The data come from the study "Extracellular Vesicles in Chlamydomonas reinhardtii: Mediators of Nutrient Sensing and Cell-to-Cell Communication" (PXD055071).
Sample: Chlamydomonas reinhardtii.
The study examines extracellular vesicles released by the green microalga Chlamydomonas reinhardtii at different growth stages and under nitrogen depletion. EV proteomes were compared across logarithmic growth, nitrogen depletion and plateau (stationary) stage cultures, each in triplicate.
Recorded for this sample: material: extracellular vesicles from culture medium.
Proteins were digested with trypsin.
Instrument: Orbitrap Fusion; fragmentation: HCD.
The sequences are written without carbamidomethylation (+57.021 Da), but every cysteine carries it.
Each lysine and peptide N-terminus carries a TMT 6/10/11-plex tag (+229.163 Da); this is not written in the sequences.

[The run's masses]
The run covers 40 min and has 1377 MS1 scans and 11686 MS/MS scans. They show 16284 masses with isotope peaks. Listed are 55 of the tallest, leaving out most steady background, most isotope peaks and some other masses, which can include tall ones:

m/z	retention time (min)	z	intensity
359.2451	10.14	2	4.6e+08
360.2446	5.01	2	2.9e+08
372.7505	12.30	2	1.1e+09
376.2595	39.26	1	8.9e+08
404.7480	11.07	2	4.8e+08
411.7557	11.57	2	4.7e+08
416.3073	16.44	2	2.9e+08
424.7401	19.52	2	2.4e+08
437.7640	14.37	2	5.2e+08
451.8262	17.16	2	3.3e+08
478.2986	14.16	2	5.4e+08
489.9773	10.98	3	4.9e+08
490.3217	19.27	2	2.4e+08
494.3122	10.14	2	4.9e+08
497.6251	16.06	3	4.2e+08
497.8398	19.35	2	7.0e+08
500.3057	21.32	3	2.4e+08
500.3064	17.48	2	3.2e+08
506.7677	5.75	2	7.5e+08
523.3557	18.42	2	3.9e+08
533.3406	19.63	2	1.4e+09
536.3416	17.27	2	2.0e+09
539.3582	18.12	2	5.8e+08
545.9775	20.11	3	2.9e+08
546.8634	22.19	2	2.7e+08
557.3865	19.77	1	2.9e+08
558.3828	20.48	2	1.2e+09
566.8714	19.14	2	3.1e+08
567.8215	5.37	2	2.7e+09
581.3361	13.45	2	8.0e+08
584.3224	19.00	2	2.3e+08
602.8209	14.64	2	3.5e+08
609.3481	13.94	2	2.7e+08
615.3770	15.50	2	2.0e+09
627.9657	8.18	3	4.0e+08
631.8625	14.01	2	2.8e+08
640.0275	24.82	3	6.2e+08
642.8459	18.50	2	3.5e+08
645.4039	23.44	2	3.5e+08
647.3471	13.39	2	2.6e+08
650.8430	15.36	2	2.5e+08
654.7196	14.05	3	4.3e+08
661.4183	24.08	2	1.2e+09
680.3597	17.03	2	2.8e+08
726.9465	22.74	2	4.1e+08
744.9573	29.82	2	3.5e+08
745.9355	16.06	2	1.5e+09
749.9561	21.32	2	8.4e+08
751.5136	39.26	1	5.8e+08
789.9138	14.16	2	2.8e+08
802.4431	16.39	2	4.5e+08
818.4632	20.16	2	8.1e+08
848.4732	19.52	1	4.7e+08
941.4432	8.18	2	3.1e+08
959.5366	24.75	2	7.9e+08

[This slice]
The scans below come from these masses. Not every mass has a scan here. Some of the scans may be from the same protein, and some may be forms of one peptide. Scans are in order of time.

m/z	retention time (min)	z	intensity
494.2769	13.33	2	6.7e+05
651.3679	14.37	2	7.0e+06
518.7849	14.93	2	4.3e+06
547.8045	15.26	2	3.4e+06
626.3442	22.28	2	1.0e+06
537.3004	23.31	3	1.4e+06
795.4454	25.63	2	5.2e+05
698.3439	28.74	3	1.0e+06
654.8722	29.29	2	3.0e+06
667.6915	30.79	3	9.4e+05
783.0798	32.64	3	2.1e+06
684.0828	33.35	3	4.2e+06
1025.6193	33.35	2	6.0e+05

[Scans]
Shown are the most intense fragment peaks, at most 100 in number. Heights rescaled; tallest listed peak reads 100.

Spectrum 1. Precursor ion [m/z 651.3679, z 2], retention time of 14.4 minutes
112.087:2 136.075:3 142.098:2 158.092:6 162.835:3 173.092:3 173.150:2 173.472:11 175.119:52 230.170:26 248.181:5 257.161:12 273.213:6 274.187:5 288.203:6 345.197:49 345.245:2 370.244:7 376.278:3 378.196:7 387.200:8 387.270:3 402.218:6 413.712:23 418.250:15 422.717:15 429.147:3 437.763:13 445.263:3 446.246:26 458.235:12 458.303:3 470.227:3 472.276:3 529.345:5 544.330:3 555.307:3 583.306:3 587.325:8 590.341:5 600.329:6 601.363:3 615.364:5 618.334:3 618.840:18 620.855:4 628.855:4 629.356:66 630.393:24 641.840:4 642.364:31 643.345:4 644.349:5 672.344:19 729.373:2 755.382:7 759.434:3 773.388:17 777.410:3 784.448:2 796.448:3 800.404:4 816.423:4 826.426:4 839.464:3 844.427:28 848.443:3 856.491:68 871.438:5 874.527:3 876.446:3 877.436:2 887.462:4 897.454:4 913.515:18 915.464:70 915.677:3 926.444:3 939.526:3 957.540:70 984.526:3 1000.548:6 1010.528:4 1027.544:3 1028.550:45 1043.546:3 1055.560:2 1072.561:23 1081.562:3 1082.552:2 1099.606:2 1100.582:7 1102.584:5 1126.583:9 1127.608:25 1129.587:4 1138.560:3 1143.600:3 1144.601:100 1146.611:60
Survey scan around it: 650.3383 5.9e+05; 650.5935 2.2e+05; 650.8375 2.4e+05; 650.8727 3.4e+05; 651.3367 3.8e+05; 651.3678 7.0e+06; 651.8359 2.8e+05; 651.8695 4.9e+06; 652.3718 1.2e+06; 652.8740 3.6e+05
Marked peaks: 175.119 [y1 +R], 274.187 [y2 +V], 387.270 [y3 +L], 458.303 [y4 +A], 529.345 [y5 +A], 630.393 [y6 +T], 759.434 [y7 +E], 856.491 [y8 +P], 957.540 [y9 +T], 345.197 [b1 +D], 446.246 [b2 +T], 672.344 [b4 +PE], 773.388 [b5 +T], 844.427 [b6 +A], 915.464 [b7 +A], 1028.550 [b8 +L], 1127.608 [b9 +V], 158.092 [y1-NH3], 257.161 [y2-NH3], 370.244 [y3-NH3], 839.464 [y8-NH3], 939.526 [y9-H2O], 755.382 [b5-H2O], 826.426 [b6-H2O], 897.454 [b7-H2O], 1010.528 [b8-H2O], 418.250 [a2], 644.349 [a4], 887.462 [a7], 1000.548 [a8], 642.364 [precursor-H2O++], 173.092 [TA internal], 470.227 [PETAA internal], 583.306 [PETAAL internal], 112.087 [immonium R-NH3], 230.170 [cleaved tag]
Best match: DTPETAALVR
Probability: 99%
Source protein: Peptidase M20 dimerisation domain-containing protein (CHLRE_06g271700v5, A0A2K3DNF2)

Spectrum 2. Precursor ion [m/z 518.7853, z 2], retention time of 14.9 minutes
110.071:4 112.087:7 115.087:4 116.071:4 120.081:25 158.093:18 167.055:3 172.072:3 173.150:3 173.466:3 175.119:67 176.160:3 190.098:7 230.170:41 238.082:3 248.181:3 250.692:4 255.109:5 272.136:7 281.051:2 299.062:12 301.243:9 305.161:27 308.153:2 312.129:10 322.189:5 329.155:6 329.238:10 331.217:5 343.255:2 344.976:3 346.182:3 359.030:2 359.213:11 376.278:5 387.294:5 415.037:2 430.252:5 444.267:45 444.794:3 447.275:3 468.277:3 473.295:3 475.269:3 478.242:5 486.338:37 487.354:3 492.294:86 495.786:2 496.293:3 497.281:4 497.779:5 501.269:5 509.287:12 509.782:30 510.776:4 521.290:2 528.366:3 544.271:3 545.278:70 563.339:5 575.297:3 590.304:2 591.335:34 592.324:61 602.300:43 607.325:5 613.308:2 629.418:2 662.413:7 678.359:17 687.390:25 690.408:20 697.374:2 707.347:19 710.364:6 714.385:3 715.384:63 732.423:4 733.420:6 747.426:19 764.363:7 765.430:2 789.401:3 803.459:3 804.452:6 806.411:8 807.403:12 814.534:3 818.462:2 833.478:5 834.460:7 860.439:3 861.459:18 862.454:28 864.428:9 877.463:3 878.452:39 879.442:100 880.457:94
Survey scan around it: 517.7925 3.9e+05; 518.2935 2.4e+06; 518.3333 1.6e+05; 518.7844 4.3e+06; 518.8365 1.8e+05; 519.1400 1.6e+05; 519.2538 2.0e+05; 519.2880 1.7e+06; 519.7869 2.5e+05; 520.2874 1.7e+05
Marked peaks: 175.119 [y1 +R], 322.189 [y2 +F], 492.294 [y4 +GI], 607.325 [y5 +D], 678.359 [y6 +A], 359.213 [b1 +E], 430.252 [b2 +A], 545.278 [b3 +D], 602.300 [b4 +G], 715.384 [b5 +I], 862.454 [b6 +F], 158.093 [y1-NH3], 305.161 [y2-NH3], 475.269 [y4-NH3], 697.374 [b5-H2O], 331.217 [a1], 687.390 [a5], 834.460 [a6], 509.782 [precursor-H2O++], 112.087 [immonium R-NH3], 120.081 [immonium F], 230.170 [cleaved tag]
Best match: EADGIFR
Probability: 98%
Source protein: Nucleolar complex protein 2 (CHLRE_09g391652v5, A0A2K3DE77)
Looks chimeric with: VDFVGNR (2+), giving 346.182 [y3], 444.267 [b2], 591.335 [b3], 592.324 [y5], 690.408 [b4], 707.347 [y6], 747.426 [b5]

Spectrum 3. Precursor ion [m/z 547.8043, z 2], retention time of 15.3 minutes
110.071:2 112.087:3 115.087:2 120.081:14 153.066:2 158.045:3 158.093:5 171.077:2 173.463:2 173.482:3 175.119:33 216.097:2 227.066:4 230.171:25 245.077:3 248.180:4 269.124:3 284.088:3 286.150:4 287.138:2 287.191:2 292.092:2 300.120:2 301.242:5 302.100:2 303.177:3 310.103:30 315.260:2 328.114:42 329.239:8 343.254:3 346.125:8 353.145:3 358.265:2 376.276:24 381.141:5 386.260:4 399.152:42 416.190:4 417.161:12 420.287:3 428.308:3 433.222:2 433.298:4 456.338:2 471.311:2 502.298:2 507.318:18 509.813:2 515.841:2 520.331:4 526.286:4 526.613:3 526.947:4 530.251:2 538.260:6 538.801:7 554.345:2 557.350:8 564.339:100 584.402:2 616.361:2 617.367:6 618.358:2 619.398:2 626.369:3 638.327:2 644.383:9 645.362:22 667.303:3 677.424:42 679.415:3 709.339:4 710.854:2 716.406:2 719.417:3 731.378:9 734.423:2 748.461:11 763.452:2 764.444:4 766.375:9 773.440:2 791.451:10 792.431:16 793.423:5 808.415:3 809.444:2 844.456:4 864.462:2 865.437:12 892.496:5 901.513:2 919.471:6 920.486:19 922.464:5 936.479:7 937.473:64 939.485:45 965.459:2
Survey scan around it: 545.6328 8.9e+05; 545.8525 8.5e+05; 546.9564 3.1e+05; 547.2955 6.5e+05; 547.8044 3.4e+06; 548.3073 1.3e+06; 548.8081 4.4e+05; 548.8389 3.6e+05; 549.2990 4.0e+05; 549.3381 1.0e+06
Marked peaks: 175.119 [y1 +R], 303.177 [y2 +Q], 709.339 [y5 +CVF], 808.415 [y6 +V], 287.191 [b1 +G], 386.260 [b2 +V], 645.362 [b4 +CV], 792.431 [b5 +F], 920.486 [b6 +Q], 158.093 [y1-NH3], 286.150 [y2-NH3], 433.222 [y3-NH3], 358.265 [a2], 617.367 [a4], 892.496 [a6], 538.801 [precursor-H2O++], 112.087 [immonium R-NH3], 120.081 [immonium F], 230.171 [cleaved tag]
Best match: GVCVFQR
Probability: 90%
Source protein: Peptidase M20 dimerisation domain-containing protein (CHLRE_06g271700v5, A0A2K3DNF2)

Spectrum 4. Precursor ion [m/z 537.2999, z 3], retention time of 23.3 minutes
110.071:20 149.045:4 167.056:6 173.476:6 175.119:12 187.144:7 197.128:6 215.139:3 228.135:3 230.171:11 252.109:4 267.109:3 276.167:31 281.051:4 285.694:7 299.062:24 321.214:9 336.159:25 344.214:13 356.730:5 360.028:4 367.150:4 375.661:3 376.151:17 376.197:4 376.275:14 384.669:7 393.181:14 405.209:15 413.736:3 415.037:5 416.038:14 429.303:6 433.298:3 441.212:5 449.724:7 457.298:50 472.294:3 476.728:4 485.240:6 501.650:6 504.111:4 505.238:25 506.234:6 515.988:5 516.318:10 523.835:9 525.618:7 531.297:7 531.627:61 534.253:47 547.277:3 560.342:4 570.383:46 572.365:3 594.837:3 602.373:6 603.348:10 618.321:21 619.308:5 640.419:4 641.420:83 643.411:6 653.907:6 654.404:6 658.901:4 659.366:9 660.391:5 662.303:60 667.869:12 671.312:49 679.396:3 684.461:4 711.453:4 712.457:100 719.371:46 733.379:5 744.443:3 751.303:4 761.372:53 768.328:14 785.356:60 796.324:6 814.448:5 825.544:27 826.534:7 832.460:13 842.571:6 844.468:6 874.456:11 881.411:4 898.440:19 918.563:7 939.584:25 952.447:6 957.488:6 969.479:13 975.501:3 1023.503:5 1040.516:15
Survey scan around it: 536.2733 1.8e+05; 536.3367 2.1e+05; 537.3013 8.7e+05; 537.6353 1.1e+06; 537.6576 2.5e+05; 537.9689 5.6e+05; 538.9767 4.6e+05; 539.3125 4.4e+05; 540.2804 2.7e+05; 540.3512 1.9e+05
Marked peaks: 175.119 [y1 +R], 276.167 [y2 +T], 405.209 [y3 +E], 534.253 [y4 +E], 671.312 [y5 +H], 336.159 [y5++], 785.356 [y6 +N], 393.181 [y6++], 898.440 [y7 +L], 449.724 [y7++], 969.479 [y8 +A], 485.240 [y8++], 1040.516 [y9 +A], 344.214 [b1 +N], 457.298 [b2 +L], 570.383 [b3 +L], 641.420 [b4 +A], 712.457 [b5 +A], 825.544 [b6 +L], 939.584 [b7 +N], 603.348 [b9++ +HE], 667.869 [b10++ +E], 768.328 [y6-NH3], 384.669 [y6-NH3++], 881.411 [y7-NH3], 441.212 [y7-NH3++], 952.447 [y8-NH3], 476.728 [y8-NH3++], 594.837 [b9-NH3++], 429.303 [a2], 684.461 [a5], 531.297 [precursor-H2O+++], 531.627 [precursor-NH3+++], 228.135 [LN internal], 252.109 [NH internal], 267.109 [HE internal], 110.071 [immonium H], 230.171 [cleaved tag]
Best match: NLLAALNHEETR
Probability: 99%
Source protein: Porphobilinogen deaminase, chloroplastic (CHLRE_16g663900v5, A8JFB1)

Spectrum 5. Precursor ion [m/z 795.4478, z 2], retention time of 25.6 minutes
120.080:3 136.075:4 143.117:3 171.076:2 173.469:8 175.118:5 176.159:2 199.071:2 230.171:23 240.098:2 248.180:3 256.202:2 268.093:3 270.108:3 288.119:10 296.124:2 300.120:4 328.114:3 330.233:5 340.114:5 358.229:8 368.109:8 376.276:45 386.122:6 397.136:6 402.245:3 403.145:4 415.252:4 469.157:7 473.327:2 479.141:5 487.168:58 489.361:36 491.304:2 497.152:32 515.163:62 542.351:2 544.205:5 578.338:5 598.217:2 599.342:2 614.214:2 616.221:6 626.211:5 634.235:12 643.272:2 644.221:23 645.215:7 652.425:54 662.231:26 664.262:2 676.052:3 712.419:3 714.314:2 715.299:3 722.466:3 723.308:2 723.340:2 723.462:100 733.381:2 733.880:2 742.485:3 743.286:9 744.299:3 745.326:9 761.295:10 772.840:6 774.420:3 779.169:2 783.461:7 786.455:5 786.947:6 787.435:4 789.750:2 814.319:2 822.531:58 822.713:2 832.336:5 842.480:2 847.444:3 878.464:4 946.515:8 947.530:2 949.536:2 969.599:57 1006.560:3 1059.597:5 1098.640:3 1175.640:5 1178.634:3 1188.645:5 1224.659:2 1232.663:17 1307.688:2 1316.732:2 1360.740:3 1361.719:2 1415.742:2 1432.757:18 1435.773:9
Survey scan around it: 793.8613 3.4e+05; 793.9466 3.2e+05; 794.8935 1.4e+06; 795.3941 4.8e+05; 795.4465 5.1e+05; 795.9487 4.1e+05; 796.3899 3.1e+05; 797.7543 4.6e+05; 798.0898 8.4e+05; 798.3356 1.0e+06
Marked peaks: 175.118 [y1 +R], 402.245 [y3 +QV], 878.464 [y7], 1175.640 [y10 +PSL], 1232.663 [y11 +G], 358.229 [b1 +Q], 415.252 [b2 +G], 599.342 [b4 +PS], 712.419 [b5 +L], 783.461 [b6 +A], 946.515 [b7 +Y], 1059.597 [b8 +L], 1188.645 [b9 +E], 330.233 [a1], 786.455 [precursor-H2O++], 786.947 [precursor-NH3++], 136.075 [immonium Y], 230.171 [cleaved tag]
Best match: QGPSLAYLEQVR
Probability: 90%
Source protein: Nucleolar GTP-binding protein 1 (CHLRE_10g459500v5, A0A2K3DBT0)

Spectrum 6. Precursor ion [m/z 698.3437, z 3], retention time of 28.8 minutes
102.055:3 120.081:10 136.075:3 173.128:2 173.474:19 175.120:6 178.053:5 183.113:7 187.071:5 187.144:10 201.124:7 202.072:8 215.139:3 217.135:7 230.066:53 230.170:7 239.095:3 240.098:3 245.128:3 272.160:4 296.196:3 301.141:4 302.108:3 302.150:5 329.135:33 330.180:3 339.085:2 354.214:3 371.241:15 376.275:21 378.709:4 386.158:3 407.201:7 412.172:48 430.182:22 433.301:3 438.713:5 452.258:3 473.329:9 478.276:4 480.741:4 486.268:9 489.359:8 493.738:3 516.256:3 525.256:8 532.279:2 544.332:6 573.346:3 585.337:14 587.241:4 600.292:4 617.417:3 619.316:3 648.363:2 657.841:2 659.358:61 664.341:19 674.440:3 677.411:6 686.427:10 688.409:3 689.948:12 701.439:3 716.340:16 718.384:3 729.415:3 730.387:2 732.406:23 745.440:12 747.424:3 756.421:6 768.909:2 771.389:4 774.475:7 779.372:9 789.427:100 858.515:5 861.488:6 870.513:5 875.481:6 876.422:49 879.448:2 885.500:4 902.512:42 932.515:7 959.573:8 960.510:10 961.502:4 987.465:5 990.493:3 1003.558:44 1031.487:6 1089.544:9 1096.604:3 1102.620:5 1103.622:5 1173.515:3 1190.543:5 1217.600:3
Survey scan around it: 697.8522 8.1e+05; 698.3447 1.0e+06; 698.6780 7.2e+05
Marked peaks: 175.120 [y1 +R], 478.276 [y3 +LW(kyn)], 664.341 [y5 +GE], 779.372 [y6 +D], 876.422 [y7 +P], 438.713 [y7++], 1190.543 [y10 +GEQ], 544.332 [b3 +SNL], 659.358 [b4 +D], 756.421 [b5 +P], 960.510 [b7 +FG], 1089.544 [b8 +E], 1217.600 [b9 +Q], 987.465 [y8-NH3], 493.738 [y8-H2O++], 1173.515 [y10-NH3], 302.150 [PFG internal], 102.055 [immonium E], 120.081 [immonium F], 230.170 [cleaved tag]
Best match: SNLDPFGEQPDGELW(kyn)R
Probability: 85%
Other contenders: anything else, probability 15%
Source protein: Putative ABC transporter (CrMRP2, Q50JT7)

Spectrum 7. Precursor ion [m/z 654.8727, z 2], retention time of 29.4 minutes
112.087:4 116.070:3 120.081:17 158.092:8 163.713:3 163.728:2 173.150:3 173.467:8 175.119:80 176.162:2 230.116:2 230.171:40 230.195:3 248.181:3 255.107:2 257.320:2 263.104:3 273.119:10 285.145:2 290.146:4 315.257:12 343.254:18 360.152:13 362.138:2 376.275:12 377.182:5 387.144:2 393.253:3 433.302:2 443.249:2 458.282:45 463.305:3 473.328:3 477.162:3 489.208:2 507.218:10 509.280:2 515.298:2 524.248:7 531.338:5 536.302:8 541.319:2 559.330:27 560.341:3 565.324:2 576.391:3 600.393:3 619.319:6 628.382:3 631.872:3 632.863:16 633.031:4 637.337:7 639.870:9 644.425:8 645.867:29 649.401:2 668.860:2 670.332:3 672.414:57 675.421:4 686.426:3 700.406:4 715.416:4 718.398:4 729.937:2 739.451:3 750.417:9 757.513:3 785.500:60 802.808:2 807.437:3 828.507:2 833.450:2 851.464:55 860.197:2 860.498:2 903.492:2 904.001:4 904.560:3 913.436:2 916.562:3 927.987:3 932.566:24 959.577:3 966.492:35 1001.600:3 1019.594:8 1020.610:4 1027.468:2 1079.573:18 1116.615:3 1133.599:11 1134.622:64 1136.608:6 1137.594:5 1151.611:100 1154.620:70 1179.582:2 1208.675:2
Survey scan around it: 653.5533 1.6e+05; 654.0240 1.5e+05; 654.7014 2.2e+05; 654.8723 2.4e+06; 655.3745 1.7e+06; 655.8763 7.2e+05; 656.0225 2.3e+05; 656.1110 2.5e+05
Marked peaks: 175.119 [y1 +R], 290.146 [y2 +D], 377.182 [y3 +S], 524.248 [y4 +F], 637.337 [y5 +I], 750.417 [y6 +I], 851.464 [y7 +T], 966.492 [y8 +D], 343.254 [b1 +L], 458.282 [b2 +D], 559.330 [b3 +T], 672.414 [b4 +I], 785.500 [b5 +I], 932.566 [b6 +F], 1019.594 [b7 +S], 1134.622 [b8 +D], 158.092 [y1-NH3], 273.119 [y2-NH3], 360.152 [y3-NH3], 507.218 [y4-NH3], 619.319 [y5-H2O], 833.450 [y7-H2O], 541.319 [b3-H2O], 1116.615 [b8-H2O], 315.257 [a1], 531.338 [a3], 645.867 [precursor-H2O++], 443.249 [DTII internal], 112.087 [immonium R-NH3], 120.081 [immonium F], 230.171 [cleaved tag]
Best match: LDTIIFSDR
Probability: 99%
Source protein: Putative ABC transporter (CrMRP2, Q50JT7)

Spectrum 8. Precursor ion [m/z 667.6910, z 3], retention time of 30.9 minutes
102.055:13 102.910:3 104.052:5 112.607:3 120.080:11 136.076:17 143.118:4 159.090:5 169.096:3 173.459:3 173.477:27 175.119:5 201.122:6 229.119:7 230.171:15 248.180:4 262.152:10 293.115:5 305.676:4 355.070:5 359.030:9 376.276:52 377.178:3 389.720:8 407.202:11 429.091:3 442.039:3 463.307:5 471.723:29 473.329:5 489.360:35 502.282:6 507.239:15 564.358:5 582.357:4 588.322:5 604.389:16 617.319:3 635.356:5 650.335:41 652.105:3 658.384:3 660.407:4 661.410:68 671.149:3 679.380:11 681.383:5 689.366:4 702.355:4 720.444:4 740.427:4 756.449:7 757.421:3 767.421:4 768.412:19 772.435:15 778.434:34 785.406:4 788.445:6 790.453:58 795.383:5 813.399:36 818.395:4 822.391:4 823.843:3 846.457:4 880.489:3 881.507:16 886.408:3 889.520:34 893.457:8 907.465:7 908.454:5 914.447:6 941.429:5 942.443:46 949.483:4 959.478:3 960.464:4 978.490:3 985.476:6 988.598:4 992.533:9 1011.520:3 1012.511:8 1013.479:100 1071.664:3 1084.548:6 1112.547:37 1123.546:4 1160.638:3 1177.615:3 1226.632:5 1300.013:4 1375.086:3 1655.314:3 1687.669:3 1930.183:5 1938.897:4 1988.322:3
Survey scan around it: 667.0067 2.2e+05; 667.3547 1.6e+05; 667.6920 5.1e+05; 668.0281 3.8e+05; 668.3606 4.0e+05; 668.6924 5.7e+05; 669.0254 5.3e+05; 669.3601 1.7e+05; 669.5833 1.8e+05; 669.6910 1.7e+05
Marked peaks: 376.276 [y1 +K], 489.360 [y2 +I], 604.389 [y3 +D], 661.410 [y4 +G], 790.453 [y5 +E], 889.520 [y6 +V], 650.335 [b4], 813.399 [b5 +Y], 942.443 [b6 +E], 1013.479 [b7 +A], 1112.547 [b8 +V], 772.435 [y5-H2O], 795.383 [b5-H2O], 785.406 [a5], 914.447 [a6], 1084.548 [a8], 201.122 [VE-CO internal], 229.119 [VE internal], 293.115 [EY internal], 102.055 [immonium E], 120.080 [immonium F], 136.076 [immonium Y], 230.171 [cleaved tag]
Best match: GFSEYEAVVEGDIK
Probability: 99%
Source protein: Methyltransferase type 11 domain-containing protein (CHLRE_12g503650v5, A8IJL8)

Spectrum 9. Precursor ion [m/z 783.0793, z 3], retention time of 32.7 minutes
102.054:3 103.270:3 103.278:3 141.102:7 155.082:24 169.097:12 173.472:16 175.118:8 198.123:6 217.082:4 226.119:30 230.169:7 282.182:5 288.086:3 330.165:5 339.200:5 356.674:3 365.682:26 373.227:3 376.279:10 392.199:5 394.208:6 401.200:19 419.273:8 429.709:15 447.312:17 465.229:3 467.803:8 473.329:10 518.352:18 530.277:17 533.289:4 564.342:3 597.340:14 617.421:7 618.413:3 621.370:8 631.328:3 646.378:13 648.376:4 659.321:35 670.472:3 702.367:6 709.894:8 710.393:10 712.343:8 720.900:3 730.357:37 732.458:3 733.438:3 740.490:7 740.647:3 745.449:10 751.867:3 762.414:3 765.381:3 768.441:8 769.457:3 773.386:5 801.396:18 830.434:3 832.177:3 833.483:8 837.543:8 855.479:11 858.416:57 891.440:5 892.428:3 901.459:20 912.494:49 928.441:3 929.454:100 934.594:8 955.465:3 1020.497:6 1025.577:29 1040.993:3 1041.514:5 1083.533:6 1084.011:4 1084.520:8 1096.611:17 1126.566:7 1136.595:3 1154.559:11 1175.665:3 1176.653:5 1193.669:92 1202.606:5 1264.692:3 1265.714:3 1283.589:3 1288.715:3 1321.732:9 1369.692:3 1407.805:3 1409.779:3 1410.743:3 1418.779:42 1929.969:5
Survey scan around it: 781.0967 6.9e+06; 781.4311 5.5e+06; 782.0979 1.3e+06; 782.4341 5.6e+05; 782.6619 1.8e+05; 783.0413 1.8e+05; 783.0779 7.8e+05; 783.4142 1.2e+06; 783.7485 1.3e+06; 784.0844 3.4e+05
Marked peaks: 175.118 [y1 +R], 621.370 [y5], 768.441 [y6 +F], 855.479 [y7 +S], 912.494 [y8 +G], 1025.577 [y9 +L], 1096.611 [y10 +A], 1193.669 [y11 +P], 597.340 [y11++], 1264.692 [y12 +A], 1321.732 [y13 +G], 1418.779 [y14 +P], 709.894 [y14++], 530.277 [b4], 659.321 [b5 +E], 730.357 [b6 +A], 801.396 [b7 +A], 858.416 [b8 +G], 929.454 [b9 +A], 1083.533 [b11 +PG], 1154.559 [b12 +A], 1175.665 [y11-H2O], 1176.653 [y11-NH3], 712.343 [b6-H2O], 631.328 [a5], 702.367 [a6], 901.459 [a9], 1126.566 [a12], 141.102 [AP-CO internal], 155.082 [PG internal], 169.097 [AP internal], 226.119 [GAP internal], 282.182 [PAL internal], 339.200 [PALG internal], 394.208 [PGAPA internal], 102.054 [immonium E], 230.169 [cleaved tag], 710.393 [y14++ iso1]
Best match: GGADEAAGAPGAPALGSFGYLIR
Probability: 99%
Source protein: Nucleolar complex protein 2 (CHLRE_09g391652v5, A0A2K3DE77)

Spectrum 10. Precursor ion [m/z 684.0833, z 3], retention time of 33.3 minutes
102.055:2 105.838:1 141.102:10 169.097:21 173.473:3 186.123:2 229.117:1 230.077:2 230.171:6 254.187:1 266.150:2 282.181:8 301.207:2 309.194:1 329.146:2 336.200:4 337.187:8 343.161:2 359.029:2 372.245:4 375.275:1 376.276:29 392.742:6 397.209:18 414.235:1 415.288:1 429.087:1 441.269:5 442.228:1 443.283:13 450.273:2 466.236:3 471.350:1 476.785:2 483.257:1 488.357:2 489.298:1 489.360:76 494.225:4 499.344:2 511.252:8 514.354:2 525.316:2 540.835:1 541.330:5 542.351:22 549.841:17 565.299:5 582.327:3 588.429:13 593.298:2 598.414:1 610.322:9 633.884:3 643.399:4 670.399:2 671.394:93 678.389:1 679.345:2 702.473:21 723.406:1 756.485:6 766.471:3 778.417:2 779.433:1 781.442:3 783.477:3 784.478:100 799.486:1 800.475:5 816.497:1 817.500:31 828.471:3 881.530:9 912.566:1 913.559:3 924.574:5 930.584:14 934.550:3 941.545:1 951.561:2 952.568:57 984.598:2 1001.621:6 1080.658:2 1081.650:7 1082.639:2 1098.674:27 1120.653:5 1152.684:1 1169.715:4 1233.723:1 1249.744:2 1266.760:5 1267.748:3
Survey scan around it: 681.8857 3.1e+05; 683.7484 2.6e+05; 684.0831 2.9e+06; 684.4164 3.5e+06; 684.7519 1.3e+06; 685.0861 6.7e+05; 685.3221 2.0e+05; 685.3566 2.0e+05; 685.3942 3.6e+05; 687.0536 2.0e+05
Marked peaks: 376.276 [y1 +K], 489.360 [y2 +L], 588.429 [y3 +V], 702.473 [y4 +N], 817.500 [y5 +D], 930.584 [y6 +L], 1001.621 [y7 +A], 1098.674 [y8 +P], 549.841 [y8++], 1169.715 [y9 +A], 1266.760 [y10 +P], 633.884 [y10++], 301.207 [b1 +A], 372.245 [b2 +A], 443.283 [b3 +A], 542.351 [b4 +V], 671.394 [b5 +E], 784.478 [b6 +L], 881.530 [b7 +P], 952.568 [b8 +A], 1120.653 [b10 +PA], 471.350 [y2-H2O], 799.486 [y5-H2O], 800.475 [y5-NH3], 912.566 [y6-H2O], 913.559 [y6-NH3], 984.598 [y7-NH3], 1080.658 [y8-H2O], 1081.650 [y8-NH3], 540.835 [y8-H2O++], 541.330 [y8-NH3++], 1152.684 [y9-NH3], 1249.744 [y10-NH3], 766.471 [b6-H2O], 934.550 [b8-H2O], 415.288 [a3], 514.354 [a4], 643.399 [a5], 756.485 [a6], 924.574 [a8], 141.102 [PA-CO internal], 169.097 [PA internal], 229.117 [VE internal], 230.077 [DN internal], 266.150 [PAP internal], 282.181 [LPA internal], 329.146 [DNV internal], 337.187 [PAPA internal], 343.161 [LDN internal], 397.209 [PALD internal], 442.228 [LDNV internal], 450.273 [PAPAL internal], 511.252 [PALDN internal], 565.299 [PAPALD internal], 610.322 [PALDNV internal], 102.055 [immonium E], 230.171 [cleaved tag]
Best match: AAAVELPAPALDNVLK
Probability: 99%
Source protein: Nucleolar complex protein 2 (CHLRE_09g391652v5, A0A2K3DE77)

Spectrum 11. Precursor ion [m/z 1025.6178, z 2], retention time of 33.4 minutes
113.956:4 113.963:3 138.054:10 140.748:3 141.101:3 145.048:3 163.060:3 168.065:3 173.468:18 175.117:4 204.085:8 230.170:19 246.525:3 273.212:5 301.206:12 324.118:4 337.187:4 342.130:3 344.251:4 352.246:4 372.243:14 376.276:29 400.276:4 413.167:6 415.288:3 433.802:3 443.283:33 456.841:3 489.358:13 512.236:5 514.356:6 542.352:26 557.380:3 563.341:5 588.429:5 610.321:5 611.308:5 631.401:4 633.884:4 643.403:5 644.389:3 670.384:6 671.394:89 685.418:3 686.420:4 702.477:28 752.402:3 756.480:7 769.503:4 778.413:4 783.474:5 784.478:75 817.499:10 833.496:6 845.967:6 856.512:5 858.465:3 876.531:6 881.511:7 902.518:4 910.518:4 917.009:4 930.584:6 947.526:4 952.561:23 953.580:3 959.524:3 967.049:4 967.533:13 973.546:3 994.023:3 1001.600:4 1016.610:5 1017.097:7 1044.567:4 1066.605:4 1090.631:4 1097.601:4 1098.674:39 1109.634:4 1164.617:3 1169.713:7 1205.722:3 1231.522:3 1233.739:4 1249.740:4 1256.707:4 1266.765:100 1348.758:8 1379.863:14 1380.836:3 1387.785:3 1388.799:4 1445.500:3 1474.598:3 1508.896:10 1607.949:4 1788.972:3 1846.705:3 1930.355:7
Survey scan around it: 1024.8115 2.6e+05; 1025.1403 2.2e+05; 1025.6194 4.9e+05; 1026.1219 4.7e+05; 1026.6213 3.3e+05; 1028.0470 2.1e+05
The same neutral mass as scan 10, in a different charge state and at about the same time. Shared peaks include scan 10's y3, y4, y5, y6, y8, y9, y10 and y10++.
Marked peaks: 376.276 [y1 +K], 489.358 [y2 +L], 588.429 [y3 +V], 702.477 [y4 +N], 817.499 [y5 +D], 930.584 [y6 +L], 1098.674 [y8 +PA], 1169.713 [y9 +A], 1266.765 [y10 +P], 633.884 [y10++], 1379.863 [y11 +L], 1508.896 [y12 +E], 1607.949 [y13 +V], 301.206 [b1 +A], 372.243 [b2 +A], 443.283 [b3 +A], 542.352 [b4 +V], 671.394 [b5 +E], 784.478 [b6 +L], 952.561 [b8 +PA], 1233.739 [b11 +PAL], 1348.758 [b12 +D], 1249.740 [y10-NH3], 273.212 [a1], 344.251 [a2], 415.288 [a3], 514.356 [a4], 643.403 [a5], 756.480 [a6], 1016.610 [precursor-H2O++], 1017.097 [precursor-NH3++], 337.187 [PAPA internal], 610.321 [PALDNV internal], 230.170 [cleaved tag]
Best match: AAAVELPAPALDNVLK
Probability: 99%
Source protein: Nucleolar complex protein 2 (CHLRE_09g391652v5, A0A2K3DE77)

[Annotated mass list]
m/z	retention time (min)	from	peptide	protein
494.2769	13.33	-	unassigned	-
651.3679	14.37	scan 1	DTPETAALVR	Peptidase M20 dimerisation domain-containing protein (A0A2K3DNF2)
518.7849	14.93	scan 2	EADGIFR	Nucleolar complex protein 2 (A0A2K3DE77)
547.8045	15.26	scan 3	GVCVFQR	Peptidase M20 dimerisation domain-containing protein (A0A2K3DNF2)
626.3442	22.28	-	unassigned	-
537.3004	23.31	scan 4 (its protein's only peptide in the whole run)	NLLAALNHEETR	Porphobilinogen deaminase, chloroplastic (A8JFB1) (rests on one peptide)
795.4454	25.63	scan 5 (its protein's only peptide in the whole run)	QGPSLAYLEQVR	Nucleolar GTP-binding protein 1 (A0A2K3DBT0) (rests on one peptide)
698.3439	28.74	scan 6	SNLDPFGEQPDGELW(kyn)R	CrMRP2
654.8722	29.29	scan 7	LDTIIFSDR	CrMRP2
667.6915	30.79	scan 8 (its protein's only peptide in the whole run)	GFSEYEAVVEGDIK	Methyltransferase type 11 domain-containing protein (A8IJL8) (rests on one peptide)
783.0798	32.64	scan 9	GGADEAAGAPGAPALGSFGYLIR	Nucleolar complex protein 2 (A0A2K3DE77)
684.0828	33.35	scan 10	AAAVELPAPALDNVLK	Nucleolar complex protein 2 (A0A2K3DE77)
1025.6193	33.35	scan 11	AAAVELPAPALDNVLK	Nucleolar complex protein 2 (A0A2K3DE77)

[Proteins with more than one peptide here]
- Scans 1 and 3: 2 peptides of Peptidase M20 dimerisation domain-containing protein (CHLRE_06g271700v5, A0A2K3DNF2). These scans cover residues 356-365 and 519-525 of its 534 residues.
- Scans 2, 9, 10 and 11: 3 peptides of Nucleolar complex protein 2 (CHLRE_09g391652v5, A0A2K3DE77). These scans cover residues 299-321, 359-365 and 479-494 of its 1044 residues.
- Scans 6 and 7: 2 peptides of Putative ABC transporter (CrMRP2, Q50JT7). These scans cover residues 1254-1269 and 1355-1363 of its 1416 residues.